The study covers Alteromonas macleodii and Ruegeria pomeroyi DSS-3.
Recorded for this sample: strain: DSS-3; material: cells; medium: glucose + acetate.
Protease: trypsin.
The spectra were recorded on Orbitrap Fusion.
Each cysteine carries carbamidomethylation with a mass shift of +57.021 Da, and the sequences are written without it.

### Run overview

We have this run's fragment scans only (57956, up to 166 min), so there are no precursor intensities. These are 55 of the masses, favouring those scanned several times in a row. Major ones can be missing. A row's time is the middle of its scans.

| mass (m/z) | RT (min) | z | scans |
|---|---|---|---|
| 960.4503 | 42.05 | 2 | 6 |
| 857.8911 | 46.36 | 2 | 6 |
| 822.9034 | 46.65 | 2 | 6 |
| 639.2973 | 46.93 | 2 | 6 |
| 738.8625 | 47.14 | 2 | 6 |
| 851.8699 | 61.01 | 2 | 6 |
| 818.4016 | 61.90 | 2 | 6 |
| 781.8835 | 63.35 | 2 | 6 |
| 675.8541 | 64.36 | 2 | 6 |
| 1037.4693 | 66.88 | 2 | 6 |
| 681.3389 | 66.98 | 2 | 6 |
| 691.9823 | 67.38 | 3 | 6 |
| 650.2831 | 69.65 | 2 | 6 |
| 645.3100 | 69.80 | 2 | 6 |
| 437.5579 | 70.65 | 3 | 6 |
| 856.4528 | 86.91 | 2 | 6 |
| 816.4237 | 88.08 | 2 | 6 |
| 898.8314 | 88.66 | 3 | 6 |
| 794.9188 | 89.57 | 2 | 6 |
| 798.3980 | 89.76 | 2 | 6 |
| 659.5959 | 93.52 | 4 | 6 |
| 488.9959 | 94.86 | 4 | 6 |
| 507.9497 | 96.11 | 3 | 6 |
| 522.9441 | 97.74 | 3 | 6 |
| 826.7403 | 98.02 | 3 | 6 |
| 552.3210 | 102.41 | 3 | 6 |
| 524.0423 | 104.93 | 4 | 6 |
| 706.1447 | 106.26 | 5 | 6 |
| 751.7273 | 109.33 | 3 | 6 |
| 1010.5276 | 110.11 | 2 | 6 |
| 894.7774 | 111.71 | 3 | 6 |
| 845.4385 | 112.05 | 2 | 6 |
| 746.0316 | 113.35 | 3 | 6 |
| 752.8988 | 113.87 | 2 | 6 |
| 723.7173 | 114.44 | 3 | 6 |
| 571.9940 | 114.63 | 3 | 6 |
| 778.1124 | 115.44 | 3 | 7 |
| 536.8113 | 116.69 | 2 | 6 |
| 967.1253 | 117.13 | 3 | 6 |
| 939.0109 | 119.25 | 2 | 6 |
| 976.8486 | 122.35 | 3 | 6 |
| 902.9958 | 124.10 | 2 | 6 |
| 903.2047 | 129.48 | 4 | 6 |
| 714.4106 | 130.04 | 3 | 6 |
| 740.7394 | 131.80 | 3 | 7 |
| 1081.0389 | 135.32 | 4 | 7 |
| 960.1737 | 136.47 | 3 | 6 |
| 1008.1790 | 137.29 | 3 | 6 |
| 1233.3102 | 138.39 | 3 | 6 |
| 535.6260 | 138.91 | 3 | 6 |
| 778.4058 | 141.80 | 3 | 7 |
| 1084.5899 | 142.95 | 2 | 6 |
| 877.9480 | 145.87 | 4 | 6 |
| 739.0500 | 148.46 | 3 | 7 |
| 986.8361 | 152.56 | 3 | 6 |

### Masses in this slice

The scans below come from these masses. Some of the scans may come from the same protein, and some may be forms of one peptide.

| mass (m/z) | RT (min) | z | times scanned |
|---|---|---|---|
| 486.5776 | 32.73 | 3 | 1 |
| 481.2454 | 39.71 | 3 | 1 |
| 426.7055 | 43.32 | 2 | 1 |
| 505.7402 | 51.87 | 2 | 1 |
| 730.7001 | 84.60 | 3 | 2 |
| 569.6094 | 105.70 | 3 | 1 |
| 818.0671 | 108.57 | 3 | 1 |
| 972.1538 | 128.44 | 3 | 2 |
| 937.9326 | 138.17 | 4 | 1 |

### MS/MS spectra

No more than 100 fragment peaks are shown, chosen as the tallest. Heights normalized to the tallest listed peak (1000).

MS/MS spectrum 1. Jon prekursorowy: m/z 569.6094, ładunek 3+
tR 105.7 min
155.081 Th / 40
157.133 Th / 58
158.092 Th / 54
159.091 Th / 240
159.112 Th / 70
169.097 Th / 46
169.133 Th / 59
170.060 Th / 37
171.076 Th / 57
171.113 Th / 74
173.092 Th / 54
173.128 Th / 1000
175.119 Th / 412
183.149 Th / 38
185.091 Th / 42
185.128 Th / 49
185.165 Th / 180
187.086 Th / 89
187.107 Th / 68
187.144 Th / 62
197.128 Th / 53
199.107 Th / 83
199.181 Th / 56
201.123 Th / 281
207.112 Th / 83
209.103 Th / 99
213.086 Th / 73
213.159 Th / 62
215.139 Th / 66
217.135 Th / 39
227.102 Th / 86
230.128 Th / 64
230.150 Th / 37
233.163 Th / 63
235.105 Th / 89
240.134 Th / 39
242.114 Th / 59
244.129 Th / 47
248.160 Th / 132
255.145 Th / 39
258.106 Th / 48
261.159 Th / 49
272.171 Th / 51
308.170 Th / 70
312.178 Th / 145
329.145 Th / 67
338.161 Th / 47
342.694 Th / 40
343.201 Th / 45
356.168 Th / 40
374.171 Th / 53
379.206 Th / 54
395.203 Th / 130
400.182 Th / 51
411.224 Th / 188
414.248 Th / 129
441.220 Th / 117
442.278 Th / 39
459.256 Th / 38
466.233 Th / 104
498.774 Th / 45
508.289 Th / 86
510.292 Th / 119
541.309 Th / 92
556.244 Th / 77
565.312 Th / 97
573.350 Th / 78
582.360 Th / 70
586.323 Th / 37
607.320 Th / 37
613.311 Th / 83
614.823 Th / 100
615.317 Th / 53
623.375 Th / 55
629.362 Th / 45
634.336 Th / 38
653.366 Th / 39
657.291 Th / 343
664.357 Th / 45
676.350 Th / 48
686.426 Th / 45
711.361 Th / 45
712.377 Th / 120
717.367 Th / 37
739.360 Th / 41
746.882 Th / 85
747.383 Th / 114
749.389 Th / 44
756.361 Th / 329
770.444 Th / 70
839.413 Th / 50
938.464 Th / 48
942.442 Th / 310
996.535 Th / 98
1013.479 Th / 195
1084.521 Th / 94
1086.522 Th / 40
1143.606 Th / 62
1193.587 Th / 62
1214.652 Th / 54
Fragment matches:
- y1+ +R, 175.119
- y2+ +H, 312.178
- y3+ +E, 441.220
- y4+ +D, 556.244
- y5+ +T, 657.291
- y6+ +V, 756.361
- y7+ +W, 942.442
- y8+ +A, 1013.479
- y9+ +A, 1084.521
- b2+ +SL, 201.123
- y1-NH3+, 158.092
- a2+, 173.128
- TAA internal, 244.129
- immonium W, 159.091
Hits: {"SLFSSTAAWVTDEHR": "99%"}
From: Acyl-CoA dehydrogenase (acdA-2, Q5LVW3)
Likely co-fragmented peptide: VSAVHAFPEFLVYTK [z=3] - b2+ 187.107, y2+ 248.160, y3+ 411.224, y4+ 510.292, b6+ 565.312, y5+ 623.375, b7+ 712.377, y6+ 770.444, y8+ 996.535, y9+ 1143.606, y10+ 1214.652

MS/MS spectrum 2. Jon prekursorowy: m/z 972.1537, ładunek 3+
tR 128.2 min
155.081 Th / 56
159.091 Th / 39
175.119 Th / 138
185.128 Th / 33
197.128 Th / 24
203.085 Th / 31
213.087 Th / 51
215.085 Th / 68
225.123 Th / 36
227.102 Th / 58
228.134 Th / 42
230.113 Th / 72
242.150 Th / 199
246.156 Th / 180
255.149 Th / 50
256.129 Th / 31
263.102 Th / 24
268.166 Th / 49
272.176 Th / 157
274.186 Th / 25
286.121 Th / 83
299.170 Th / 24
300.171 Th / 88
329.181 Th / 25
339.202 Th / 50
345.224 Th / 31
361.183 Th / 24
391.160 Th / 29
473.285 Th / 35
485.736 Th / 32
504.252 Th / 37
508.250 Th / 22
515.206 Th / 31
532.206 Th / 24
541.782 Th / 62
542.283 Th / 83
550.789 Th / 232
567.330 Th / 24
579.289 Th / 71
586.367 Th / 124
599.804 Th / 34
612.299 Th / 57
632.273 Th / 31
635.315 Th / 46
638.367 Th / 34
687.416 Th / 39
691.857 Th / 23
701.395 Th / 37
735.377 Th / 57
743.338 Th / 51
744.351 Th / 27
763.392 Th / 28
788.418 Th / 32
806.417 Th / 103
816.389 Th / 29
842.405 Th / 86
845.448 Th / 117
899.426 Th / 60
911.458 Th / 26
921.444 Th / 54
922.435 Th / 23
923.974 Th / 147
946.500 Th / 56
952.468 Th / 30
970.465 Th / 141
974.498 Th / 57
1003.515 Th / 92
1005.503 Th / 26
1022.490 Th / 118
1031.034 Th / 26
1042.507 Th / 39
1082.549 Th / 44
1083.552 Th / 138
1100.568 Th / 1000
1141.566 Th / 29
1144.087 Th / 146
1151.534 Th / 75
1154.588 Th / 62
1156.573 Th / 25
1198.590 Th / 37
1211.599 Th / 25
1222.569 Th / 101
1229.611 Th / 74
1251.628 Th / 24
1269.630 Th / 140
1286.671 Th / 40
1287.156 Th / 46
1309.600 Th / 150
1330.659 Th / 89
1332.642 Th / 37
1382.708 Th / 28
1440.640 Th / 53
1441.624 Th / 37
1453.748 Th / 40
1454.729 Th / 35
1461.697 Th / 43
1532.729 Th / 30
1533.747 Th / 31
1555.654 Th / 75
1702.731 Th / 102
Fragment matches:
- y1+ +R, 175.119
- y2+ +V, 274.186
- y3+ +A, 345.224
- y4+ +Q, 473.285
- y5+ +L, 586.367
- y6+ +D, 701.395
- y7+ +S, 788.418
- y8+ +G, 845.448
- y9+ +T, 946.500
- y10+ +G, 1003.515
- y11+ +P, 1100.568
- y11++, 550.789
- y12+ +E, 1229.611
- y13+ +T, 1330.659
- y14+ +M, 1461.697
- y15+ +A, 1532.729
- b2+ +WL, 300.171
- b5+ +PGL, 567.330
- b6+ +A, 638.367
- b9+ +SGE, 911.458
- b10+ +M, 1042.507
- b11+ +V, 1141.566
- b12+ +G, 1198.590
- b13+ +A, 1269.630
- b14+ +I, 1382.708
- b15+ +A, 1453.748
- y11-H2O+, 1082.549
- y11-NH3+, 1083.552
- y11-H2O++, 541.782
- y12-H2O+, 1211.599
- b13-H2O+, 1251.628
- a2+, 272.176
- PG internal, 155.081
- LA internal, 185.128
- AM internal, 203.085
- EP internal, 227.102
- VGA internal, 228.134
- PGT internal, 256.129
- LPG internal, 268.166
- QAV internal, 299.170
- GLAS internal, 329.181
- PGLA internal, 339.202
- PGTGSD internal, 515.206
- immonium W, 159.091
- y11-H2O++ 13C, 542.283
Hits: {"WLPGLASGEMVGAIAMTEPGTGSDLQAVR": "99%"}
From: Acyl-CoA dehydrogenase (acdA-2, Q5LVW3)
Likely co-fragmented peptide: LQFDMSAETDAGVAFDAR [z=2] - b2+ 242.150, y2+ 246.156, y3+ 361.183, y4+ 508.250, y5+ 579.289, y7+ 735.377, y8+ 806.417, y9+ 921.444, y10+ 1022.490, y11+ 1151.534, y12+ 1222.569, y13+ 1309.600, y14+ 1440.640, y16+ 1702.731

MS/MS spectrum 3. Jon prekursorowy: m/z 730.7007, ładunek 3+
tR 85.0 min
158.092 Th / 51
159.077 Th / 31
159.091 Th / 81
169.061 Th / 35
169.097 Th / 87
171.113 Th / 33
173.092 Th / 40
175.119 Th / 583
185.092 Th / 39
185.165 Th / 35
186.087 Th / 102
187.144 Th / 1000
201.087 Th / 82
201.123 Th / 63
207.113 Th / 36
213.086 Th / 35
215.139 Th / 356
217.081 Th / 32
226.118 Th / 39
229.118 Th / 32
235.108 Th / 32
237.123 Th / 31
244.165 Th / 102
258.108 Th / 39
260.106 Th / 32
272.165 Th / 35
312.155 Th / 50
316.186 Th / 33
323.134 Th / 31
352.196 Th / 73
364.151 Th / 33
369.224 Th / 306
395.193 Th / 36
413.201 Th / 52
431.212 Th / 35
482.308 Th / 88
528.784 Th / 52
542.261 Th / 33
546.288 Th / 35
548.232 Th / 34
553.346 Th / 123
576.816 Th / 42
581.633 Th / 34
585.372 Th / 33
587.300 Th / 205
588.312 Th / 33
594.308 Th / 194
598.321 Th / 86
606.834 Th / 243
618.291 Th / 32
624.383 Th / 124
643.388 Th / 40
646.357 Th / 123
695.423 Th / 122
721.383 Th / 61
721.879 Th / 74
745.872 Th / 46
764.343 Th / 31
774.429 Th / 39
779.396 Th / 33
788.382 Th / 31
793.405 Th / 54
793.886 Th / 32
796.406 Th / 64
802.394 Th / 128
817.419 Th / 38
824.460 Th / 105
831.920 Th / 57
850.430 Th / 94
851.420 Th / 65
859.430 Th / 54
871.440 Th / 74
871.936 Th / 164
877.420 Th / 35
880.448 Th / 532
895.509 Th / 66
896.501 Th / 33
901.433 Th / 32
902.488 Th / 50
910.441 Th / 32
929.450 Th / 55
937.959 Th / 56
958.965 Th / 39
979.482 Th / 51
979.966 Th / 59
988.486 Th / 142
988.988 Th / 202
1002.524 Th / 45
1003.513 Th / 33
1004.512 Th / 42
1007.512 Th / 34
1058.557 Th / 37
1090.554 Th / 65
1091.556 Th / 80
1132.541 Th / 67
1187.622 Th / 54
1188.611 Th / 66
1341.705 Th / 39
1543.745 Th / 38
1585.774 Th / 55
Fragment matches:
- y1+ +R, 175.119
- y3+ +PP, 369.224
- y4+ +L, 482.308
- y5+ +A, 553.346
- y6+ +A, 624.383
- y7+ +A, 695.423
- y8+ +E, 824.460
- y9+ +A, 895.509
- y10+ +Y, 1058.557
- y11+ +E, 1187.622
- y11++, 594.308
- y15++, 788.382
- b2+ +MQ, 260.106
- b10+, 1132.541
- y1-NH3+, 158.092
- y3-NH3+, 352.196
- AEY internal, 364.151
- IETS internal, 431.212
Hits: {"MQNKIETSAEYAEAAALPPR": "99%"}
From: Uncharacterized protein (SPO0300, Q5LX80)

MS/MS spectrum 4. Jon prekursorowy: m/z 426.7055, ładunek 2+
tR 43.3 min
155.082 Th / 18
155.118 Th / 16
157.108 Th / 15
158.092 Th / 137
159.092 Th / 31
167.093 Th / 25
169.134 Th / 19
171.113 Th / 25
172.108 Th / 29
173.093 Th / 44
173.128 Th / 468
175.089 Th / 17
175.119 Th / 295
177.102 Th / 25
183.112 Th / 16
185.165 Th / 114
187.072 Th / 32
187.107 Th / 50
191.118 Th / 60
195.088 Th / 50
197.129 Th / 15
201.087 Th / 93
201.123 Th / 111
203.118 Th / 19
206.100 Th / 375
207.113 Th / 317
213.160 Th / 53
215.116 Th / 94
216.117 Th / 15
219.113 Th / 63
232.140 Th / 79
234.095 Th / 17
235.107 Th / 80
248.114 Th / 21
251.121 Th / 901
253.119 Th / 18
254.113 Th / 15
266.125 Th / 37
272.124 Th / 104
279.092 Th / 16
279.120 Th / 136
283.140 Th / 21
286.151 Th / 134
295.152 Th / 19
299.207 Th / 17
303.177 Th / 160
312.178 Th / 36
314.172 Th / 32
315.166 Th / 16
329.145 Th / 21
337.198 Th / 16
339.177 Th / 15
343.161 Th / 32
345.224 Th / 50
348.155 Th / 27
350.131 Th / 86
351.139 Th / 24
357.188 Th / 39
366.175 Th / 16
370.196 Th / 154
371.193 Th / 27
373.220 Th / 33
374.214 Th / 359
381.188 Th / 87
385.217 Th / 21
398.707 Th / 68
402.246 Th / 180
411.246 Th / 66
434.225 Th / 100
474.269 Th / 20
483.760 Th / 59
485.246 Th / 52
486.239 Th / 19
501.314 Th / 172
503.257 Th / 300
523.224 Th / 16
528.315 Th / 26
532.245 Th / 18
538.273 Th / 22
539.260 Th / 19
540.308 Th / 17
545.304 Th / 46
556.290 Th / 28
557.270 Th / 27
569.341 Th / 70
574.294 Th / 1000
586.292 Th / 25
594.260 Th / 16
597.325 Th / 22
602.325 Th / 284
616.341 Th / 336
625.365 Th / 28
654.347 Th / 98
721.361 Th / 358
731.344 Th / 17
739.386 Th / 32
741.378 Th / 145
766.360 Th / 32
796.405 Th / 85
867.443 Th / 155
Fragment matches:
- y1+ +R, 175.119
- y2+ +G, 232.140
- y3+ +A, 303.177
- y4+ +A, 374.214
- y5+ +E, 503.257
- y6+ +A, 574.294
- y7+ +F, 721.361
- b2+ +MF, 279.120
- y1-H2O+, 157.108
- y1-NH3+, 158.092
- y2-NH3+, 215.116
- y3-NH3+, 286.151
- y4-NH3+, 357.188
- y5-H2O+, 485.246
- y6-NH3+, 557.270
- a2+, 251.121
- AE-CO internal, 173.093
- FA-CO internal, 191.118
- AE internal, 201.087
- FA internal, 219.113
- AEA-H2O internal, 254.113
- AEA internal, 272.124
- EAAG internal, 329.145
- AEAA internal, 343.161
- FAE internal, 348.155
Hits: {"MFAEAAGR": "99%"}
From: Acyl-CoA dehydrogenase (acdA-2, Q5LVW3)
Likely co-fragmented peptide: TVIVAGHGAEAVR [z=3] - b2+ 201.123, y3+ 345.224, y4+ 474.269, y5+ 545.304, y6+ 602.325, y7+ 739.386, y8+ 796.405, y9+ 867.443

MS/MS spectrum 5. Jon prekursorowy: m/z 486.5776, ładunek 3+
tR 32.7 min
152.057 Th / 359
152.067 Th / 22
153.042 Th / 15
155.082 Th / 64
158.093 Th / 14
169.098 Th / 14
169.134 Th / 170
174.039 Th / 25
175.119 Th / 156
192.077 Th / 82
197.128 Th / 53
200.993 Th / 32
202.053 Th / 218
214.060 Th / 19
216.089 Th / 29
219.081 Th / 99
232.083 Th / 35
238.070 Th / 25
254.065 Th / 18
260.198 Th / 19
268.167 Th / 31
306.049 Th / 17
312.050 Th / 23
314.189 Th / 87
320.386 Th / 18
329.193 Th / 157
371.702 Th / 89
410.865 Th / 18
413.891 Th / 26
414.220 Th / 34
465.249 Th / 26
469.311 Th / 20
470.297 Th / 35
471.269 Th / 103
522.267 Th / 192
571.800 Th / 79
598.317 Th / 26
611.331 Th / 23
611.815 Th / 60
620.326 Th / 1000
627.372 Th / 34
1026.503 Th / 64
Fragment matches:
- y1+ +R, 175.119
- y4+ +PAQ, 471.269
- y5+ +R, 627.372
- y5++, 314.189
- y6++ +D, 371.702
- y9++ +ATE, 522.267
- y10++ +V, 571.800
- y11++ +P, 620.326
- b2+ +AM[Oxidation], 219.081
- y1-NH3+, 158.093
- y9-NH3+, 1026.503
- y11-NH3++, 611.815
- b2-CH4SO+, 155.082
- prec-CH4SO+++, 465.249
- PA internal, 169.098
- PV-CO internal, 169.134
- PV internal, 197.128
- PVA internal, 268.167
Hits: {"AM[Oxidation]PVATEDRPAQR": "99%"}
From: Uncharacterized protein (SPO0300, Q5LX80)

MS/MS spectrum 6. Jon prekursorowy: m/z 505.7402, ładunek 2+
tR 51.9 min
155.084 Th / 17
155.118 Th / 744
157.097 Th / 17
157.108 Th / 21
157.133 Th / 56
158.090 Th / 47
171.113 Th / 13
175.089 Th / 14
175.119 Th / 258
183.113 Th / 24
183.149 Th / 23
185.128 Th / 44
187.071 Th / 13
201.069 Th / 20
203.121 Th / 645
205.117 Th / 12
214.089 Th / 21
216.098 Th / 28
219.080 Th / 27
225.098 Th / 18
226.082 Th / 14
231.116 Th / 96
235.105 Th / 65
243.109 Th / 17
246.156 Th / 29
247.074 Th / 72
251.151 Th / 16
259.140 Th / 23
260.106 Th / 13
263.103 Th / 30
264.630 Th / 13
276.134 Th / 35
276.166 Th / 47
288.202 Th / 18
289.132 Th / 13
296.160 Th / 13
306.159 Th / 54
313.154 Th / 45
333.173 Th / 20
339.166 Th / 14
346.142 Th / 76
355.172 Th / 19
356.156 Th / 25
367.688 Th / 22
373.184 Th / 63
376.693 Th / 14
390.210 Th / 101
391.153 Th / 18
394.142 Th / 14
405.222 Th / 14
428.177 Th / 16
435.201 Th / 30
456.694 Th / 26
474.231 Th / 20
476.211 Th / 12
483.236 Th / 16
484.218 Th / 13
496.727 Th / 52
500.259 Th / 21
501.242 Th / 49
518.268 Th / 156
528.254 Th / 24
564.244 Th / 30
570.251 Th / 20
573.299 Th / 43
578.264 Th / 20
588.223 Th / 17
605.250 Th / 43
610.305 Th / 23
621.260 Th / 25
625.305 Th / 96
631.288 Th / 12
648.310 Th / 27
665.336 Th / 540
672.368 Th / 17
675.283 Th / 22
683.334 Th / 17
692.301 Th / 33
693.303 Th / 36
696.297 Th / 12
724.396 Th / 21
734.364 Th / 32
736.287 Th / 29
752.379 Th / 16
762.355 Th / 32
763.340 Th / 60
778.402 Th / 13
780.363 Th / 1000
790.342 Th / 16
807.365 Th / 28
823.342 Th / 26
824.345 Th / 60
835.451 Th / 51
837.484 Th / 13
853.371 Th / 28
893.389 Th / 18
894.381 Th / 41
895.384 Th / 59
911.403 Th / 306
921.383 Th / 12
Fragment matches:
- y1+ +R, 175.119
- y2+ +T, 276.166
- y3+ +N, 390.210
- y4+ +Q, 518.268
- y5+ +F, 665.336
- y5++, 333.173
- y6+ +D, 780.363
- y7+ +M, 911.403
- b2+ +VM, 231.116
- b3+ +D, 346.142
- y1-H2O+, 157.108
- y1-NH3+, 158.090
- y2-NH3+, 259.140
- y3-NH3+, 373.184
- y4-H2O+, 500.259
- y4-NH3+, 501.242
- y5-NH3+, 648.310
- y6-H2O+, 762.355
- y6-NH3+, 763.340
- y7-H2O+, 893.389
- y7-NH3+, 894.381
- a2+, 203.121
- NT internal, 216.098
- MD-CO internal, 219.080
- DF-CO internal, 235.105
- QN internal, 243.109
- MD internal, 247.074
- DF internal, 263.103
- FQ internal, 276.134
- MDF internal, 394.142
Hits: {"VMDFQNTR": "99%"}
From: Acyl-CoA dehydrogenase (acdA-2, Q5LVW3)
Likely co-fragmented peptide: LAMQEEMR [z=2] - b2+ 185.128, y2+ 306.159, y3+ 435.201, y4+ 564.244, y5+ 692.301, y6+ 823.342

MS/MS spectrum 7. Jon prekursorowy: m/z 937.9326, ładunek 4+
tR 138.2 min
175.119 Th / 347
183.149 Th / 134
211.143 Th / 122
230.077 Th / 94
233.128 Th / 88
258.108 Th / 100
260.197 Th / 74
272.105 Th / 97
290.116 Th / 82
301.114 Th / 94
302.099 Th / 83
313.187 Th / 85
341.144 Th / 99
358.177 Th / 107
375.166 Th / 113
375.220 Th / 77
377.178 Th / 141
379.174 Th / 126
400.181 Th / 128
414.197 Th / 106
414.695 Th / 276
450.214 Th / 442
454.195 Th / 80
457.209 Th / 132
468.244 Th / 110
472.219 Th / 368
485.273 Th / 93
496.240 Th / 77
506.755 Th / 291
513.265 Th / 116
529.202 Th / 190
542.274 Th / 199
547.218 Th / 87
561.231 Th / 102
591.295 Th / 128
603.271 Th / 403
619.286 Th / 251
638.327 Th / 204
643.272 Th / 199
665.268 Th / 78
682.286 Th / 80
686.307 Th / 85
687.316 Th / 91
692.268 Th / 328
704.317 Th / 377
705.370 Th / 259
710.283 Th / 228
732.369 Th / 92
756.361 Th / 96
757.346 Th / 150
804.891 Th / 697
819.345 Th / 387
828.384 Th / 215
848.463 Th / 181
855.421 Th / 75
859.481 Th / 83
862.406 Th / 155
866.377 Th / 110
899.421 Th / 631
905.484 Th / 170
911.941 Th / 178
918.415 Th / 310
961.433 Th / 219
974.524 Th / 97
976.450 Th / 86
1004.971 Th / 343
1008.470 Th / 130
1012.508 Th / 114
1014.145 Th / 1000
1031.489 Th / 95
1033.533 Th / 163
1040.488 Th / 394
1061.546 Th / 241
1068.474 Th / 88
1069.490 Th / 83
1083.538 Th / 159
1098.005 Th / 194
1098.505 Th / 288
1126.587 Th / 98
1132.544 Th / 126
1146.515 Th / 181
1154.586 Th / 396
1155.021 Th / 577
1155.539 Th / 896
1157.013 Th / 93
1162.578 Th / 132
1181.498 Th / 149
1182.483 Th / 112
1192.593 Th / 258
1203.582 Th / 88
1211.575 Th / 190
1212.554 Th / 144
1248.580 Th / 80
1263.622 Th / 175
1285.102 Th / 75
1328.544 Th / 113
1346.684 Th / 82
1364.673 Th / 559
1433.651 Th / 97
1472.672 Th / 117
Fragment matches:
- y3+ +SRD, 377.178
- y5+ +PE, 603.271
- y6+ +T, 704.317
- y7+ +D, 819.345
- y8+ +V, 918.415
- y9+ +L, 1031.489
- y10+ +T, 1132.544
- y17++, 976.450
- b6+, 686.307
- b7+ +A, 757.346
- b7++, 379.174
- b8+ +A, 828.384
- b8++, 414.695
- b9+ +A, 899.421
- b9++, 450.214
- b10+ +L, 1012.508
- b10++, 506.755
- b11+ +A, 1083.538
- b11++, 542.274
- b12+ +A, 1154.586
- a12+, 1126.587
- DAD internal, 302.099
- PIMD internal, 457.209
- PIMDAD internal, 643.272
- b6+ 13C, 687.316
Hits: {"REEAEAAAALAAPIMDADIVDDDFDTLVDTPESRD via the M+1 peak": "90%"}
From: DNA-directed RNA polymerase subunit beta' (rpoC, Q5LMQ6)
Likely co-fragmented peptide: MGTEGAYPPYNFINDAGEVDGFERELGDELCKR [z=4] - y1+ 175.119, b3+ 290.116, b6+ 547.218, y5+ 705.370, b7+ 710.283, b11+ 1181.498

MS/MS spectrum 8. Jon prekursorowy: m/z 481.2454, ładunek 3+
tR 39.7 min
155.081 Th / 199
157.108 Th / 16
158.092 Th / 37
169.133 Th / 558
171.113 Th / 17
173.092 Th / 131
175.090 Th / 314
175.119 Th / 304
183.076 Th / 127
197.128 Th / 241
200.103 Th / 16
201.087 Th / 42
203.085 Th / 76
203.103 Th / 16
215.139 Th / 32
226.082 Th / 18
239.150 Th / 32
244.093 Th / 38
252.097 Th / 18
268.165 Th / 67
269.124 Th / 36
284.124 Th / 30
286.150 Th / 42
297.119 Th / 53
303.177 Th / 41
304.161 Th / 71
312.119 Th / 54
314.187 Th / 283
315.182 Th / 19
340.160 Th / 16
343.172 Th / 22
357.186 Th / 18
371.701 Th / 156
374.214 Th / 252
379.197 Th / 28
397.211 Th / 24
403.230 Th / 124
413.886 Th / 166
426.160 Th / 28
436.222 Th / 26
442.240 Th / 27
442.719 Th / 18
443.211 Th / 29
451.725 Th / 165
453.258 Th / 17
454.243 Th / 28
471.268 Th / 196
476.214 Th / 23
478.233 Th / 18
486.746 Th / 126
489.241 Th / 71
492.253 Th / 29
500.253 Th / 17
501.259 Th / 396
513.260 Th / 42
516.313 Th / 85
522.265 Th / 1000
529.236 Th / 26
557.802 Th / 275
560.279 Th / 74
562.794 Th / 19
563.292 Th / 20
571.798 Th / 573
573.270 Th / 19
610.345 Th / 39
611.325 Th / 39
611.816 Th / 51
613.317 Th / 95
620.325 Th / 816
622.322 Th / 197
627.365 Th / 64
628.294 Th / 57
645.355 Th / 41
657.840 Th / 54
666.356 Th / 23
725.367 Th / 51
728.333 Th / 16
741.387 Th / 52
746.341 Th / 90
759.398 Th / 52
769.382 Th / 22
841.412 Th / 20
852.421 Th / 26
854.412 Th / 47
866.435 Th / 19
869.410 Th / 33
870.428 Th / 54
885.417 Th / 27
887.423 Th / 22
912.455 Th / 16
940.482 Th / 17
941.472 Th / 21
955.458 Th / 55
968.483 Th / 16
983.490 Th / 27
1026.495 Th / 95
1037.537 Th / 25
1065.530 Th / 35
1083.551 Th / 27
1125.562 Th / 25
Relative to scan 5, this peptide measures about 16.00 Da lighter. Recurring here: scan 5's y1+, y4+, y5+, y5++, y6++, y9++, y10++ and y11++. Shifted by that mass: scan 5's b2+ to 203.085.
Fragment matches:
- y1+ +R, 175.119
- y2+ +Q, 303.177
- y3+ +A, 374.214
- y4+ +P, 471.268
- y5+ +R, 627.365
- y5++, 314.187
- y6++ +D, 371.701
- y7++ +E, 436.222
- y8++ +T, 486.746
- y9++ +A, 522.265
- y10++ +V, 571.798
- y11++ +P, 620.325
- y11+++, 413.886
- b2+ +AM, 203.085
- y1-H2O+, 157.108
- y1-NH3+, 158.092
- y2-NH3+, 286.150
- y3-NH3+, 357.186
- y4-H2O+, 453.258
- y4-NH3+, 454.243
- y5-NH3+, 610.345
- y6-NH3+, 725.367
- y7-NH3+, 854.412
- y8-NH3+, 955.458
- y8-NH3++, 478.233
- y9-NH3+, 1026.495
- y9-H2O++, 513.260
- y10-NH3+, 1125.562
- y10-H2O++, 562.794
- y11-H2O++, 611.325
- y11-NH3++, 611.816
- a2+, 175.090
- AT-H2O internal, 155.081
- PV-CO internal, 169.133
- VA internal, 171.113
- AT internal, 173.092
- PV internal, 197.128
- AQ internal, 200.103
- PVA internal, 268.165
- y10-H2O++ 13C, 563.292
Hits: {"AMPVATEDRPAQR": "99%"}
From: Uncharacterized protein (SPO0300, Q5LX80)
Likely co-fragmented peptide: EAEIVRGEADAQR [z=3] - b2+ 201.087, b4+ 443.211, y4+ 489.241, y5+ 560.279, y7+ 746.341

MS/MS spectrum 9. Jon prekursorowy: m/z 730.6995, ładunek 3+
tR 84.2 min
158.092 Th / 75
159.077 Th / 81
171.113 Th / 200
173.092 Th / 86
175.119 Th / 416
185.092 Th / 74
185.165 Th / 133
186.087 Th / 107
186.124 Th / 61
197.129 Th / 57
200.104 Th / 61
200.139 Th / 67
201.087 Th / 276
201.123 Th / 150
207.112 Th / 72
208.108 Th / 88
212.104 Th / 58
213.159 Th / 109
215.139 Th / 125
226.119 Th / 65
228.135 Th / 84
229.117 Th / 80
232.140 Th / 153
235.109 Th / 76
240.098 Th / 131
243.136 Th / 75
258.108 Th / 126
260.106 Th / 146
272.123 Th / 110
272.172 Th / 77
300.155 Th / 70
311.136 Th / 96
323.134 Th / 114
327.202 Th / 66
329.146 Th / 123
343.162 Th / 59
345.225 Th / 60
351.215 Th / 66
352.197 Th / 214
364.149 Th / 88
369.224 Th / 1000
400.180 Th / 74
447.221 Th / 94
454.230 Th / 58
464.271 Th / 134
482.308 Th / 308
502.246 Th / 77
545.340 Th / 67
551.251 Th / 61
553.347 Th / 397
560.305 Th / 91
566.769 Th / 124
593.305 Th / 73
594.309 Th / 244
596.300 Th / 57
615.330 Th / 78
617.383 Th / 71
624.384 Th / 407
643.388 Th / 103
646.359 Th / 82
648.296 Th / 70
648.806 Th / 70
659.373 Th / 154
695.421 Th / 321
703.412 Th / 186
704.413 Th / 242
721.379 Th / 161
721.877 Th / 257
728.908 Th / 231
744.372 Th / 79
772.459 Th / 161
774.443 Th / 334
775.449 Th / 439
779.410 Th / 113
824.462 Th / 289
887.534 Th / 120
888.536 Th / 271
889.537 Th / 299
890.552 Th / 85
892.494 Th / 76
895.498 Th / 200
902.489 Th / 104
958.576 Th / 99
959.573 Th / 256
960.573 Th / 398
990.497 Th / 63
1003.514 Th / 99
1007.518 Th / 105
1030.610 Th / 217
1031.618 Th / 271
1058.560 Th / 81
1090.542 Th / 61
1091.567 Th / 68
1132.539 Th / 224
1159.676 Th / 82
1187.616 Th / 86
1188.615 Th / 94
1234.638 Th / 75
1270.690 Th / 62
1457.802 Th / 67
The same precursor as scan 3. Shared peaks include that scan's y5+, y6+, y7+, y8+, y9+, y10+, y11+ and y11++.
Fragment matches:
- y1+ +R, 175.119
- y2+ +P, 272.172
- y3+ +P, 369.224
- y4+ +L, 482.308
- y5+ +A, 553.347
- y6+ +A, 624.384
- y7+ +A, 695.421
- y8+ +E, 824.462
- y9+ +A, 895.498
- y10+ +Y, 1058.560
- y11+ +E, 1187.616
- y11++, 594.309
- b2+ +MQ, 260.106
- b4+ +NK, 502.246
- b5+ +I, 615.330
- b6+ +E, 744.372
- b10+, 1132.539
- b10++, 566.769
- b11++ +Y, 648.296
- y1-NH3+, 158.092
- y3-H2O+, 351.215
- y3-NH3+, 352.197
- AEA internal, 272.123
- AAAL internal, 327.202
- AEAA internal, 343.162
- AEY internal, 364.149
- y11+ 13C, 1188.615
Hits: {"MQNKIETSAEYAEAAALPPR": "99%"}
From: Uncharacterized protein (SPO0300, Q5LX80)

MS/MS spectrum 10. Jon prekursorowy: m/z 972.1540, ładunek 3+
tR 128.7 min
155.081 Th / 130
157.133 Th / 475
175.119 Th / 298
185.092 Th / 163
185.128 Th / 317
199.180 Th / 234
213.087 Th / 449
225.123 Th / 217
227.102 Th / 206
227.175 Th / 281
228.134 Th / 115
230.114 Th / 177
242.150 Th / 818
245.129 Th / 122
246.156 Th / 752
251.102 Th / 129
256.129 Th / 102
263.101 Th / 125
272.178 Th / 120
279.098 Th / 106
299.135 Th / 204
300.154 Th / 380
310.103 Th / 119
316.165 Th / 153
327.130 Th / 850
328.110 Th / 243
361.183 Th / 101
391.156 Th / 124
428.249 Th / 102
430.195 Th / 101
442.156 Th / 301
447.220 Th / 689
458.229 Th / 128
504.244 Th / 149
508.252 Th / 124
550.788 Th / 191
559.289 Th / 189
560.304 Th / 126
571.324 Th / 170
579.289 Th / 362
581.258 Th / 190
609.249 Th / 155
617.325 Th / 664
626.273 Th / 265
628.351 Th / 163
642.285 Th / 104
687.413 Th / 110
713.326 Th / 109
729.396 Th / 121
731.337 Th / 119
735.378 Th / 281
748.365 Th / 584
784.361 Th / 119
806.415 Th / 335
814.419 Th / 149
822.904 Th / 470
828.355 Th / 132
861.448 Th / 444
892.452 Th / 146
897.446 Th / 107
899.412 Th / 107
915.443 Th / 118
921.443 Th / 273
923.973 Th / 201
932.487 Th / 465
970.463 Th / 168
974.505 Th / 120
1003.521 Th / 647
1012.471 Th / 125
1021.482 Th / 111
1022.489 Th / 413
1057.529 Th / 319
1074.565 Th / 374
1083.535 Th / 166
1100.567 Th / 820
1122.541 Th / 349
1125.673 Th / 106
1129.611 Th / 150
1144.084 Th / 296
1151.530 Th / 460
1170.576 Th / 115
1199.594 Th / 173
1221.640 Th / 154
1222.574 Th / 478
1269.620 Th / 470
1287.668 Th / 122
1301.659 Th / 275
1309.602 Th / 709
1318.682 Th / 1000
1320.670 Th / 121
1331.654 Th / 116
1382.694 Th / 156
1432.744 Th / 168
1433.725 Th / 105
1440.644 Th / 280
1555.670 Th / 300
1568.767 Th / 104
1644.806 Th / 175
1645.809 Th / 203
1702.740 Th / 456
The same precursor as scan 2 and at about the same time. The peaks in common include scan 2's b13+, b14+, y1+, y10+, y11+ and y11++.
Fragment matches:
- y1+ +R, 175.119
- y10+, 1003.521
- y11+ +P, 1100.567
- y11++, 550.788
- y16+, 1645.809
- b13+, 1269.620
- b14+ +I, 1382.694
- y11-NH3+, 1083.535
- y16-H2O++, 814.419
- y25-NH3++, 1222.574
- a2+, 272.178
Hits: {"WLPGLASGEMVGAIAMTEPGTGSDLQAVR": "60%"}
From: Acyl-CoA dehydrogenase (acdA-2, Q5LVW3), if the peptide is right
Likely co-fragmented peptide: AIDPDNPFAAALMGLKEGN [z=2] - b2+ 185.128, b3+ 300.154, y4+ 447.220, y5+ 560.304, y6+ 617.325, b6+ 626.273, y7+ 748.365, y8+ 861.448, y9+ 932.487, b10+ 1012.471, y11+ 1074.565, y13+ 1318.682, y16+ 1644.806

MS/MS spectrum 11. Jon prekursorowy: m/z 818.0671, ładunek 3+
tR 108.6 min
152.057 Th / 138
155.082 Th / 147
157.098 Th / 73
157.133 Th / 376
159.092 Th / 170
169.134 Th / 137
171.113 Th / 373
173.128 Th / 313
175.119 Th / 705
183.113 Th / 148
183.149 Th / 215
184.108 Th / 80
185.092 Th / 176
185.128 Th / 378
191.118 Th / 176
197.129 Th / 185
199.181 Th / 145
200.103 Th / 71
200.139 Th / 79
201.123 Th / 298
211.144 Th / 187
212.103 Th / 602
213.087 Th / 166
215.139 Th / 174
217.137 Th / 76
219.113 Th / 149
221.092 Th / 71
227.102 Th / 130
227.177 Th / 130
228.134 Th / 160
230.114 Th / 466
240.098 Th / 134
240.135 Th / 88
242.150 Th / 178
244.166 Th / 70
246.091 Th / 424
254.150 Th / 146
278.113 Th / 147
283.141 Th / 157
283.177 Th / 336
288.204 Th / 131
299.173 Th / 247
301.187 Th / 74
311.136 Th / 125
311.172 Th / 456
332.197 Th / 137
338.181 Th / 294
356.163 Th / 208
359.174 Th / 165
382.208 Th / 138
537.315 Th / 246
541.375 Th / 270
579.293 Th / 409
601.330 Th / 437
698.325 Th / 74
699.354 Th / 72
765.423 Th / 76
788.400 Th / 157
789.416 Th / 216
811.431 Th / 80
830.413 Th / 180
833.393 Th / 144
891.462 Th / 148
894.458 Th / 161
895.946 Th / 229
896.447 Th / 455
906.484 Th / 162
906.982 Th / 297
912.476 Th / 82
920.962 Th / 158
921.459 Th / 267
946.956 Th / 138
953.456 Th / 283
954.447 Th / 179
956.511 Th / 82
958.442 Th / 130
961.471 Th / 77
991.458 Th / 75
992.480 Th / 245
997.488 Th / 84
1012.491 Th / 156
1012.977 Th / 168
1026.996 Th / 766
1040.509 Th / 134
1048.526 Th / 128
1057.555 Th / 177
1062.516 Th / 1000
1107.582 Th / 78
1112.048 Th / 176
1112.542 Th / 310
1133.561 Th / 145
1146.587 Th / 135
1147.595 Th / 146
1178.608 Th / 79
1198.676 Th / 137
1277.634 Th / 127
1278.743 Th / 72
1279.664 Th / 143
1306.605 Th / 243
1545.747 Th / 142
Fragment matches:
- y1+ +R, 175.119
- y5+, 579.293
- y11+, 1306.605
- y13++ +LR, 788.400
- y15++ +TN, 895.946
- y16++ +D, 953.456
- y17++ +F, 1026.996
- y18++ +A, 1062.516
- y19++ +V, 1112.048
- b3+ +GAT, 230.114
- b11+, 1146.587
- b3-H2O+, 212.103
- b4-H2O+, 311.172
- b5-H2O+, 382.208
- immonium W, 159.092
- y15++ 13C, 896.447
- y19++ 13C, 1112.542
- b11+ 13C, 1147.595
Hits: {"GATVAFDTNLRPSLWEDTATMR": "90%"}
From: 2-dehydro-3-deoxygluconokinase (kdgK, Q5LQR8)

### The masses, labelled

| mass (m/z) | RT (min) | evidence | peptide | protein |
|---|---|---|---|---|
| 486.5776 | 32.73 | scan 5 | AM[Oxidation]PVATEDRPAQR | Uncharacterized protein (Q5LX80) |
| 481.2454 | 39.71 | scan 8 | AMPVATEDRPAQR | Uncharacterized protein (Q5LX80) |
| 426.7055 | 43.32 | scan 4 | MFAEAAGR | acdA-2 |
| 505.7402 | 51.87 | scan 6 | VMDFQNTR | acdA-2 |
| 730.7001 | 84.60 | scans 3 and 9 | MQNKIETSAEYAEAAALPPR | Uncharacterized protein (Q5LX80) |
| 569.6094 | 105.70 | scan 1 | SLFSSTAAWVTDEHR | acdA-2 |
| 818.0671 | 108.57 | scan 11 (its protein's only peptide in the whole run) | GATVAFDTNLRPSLWEDTATMR | kdgK (rests on one peptide) |
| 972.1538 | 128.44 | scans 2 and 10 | WLPGLASGEMVGAIAMTEPGTGSDLQAVR | acdA-2 |
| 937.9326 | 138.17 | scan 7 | REEAEAAAALAAPIMDADIVDDDFDTLVDTPESRD via the M+1 peak | rpoC |

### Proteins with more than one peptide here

- Scans 1, 2, 4 and 6: 4 peptides of Acyl-CoA dehydrogenase (acdA-2, Q5LVW3). These scans cover residues 2-24, 114-142 and 281-288 of its 385 residues. Scan 10 may belong here too.
- Scans 3, 5, 8 and 9: 2 peptides of Uncharacterized protein (SPO0300, Q5LX80). These scans cover residues 1-20 and 127-139 of its 151 residues.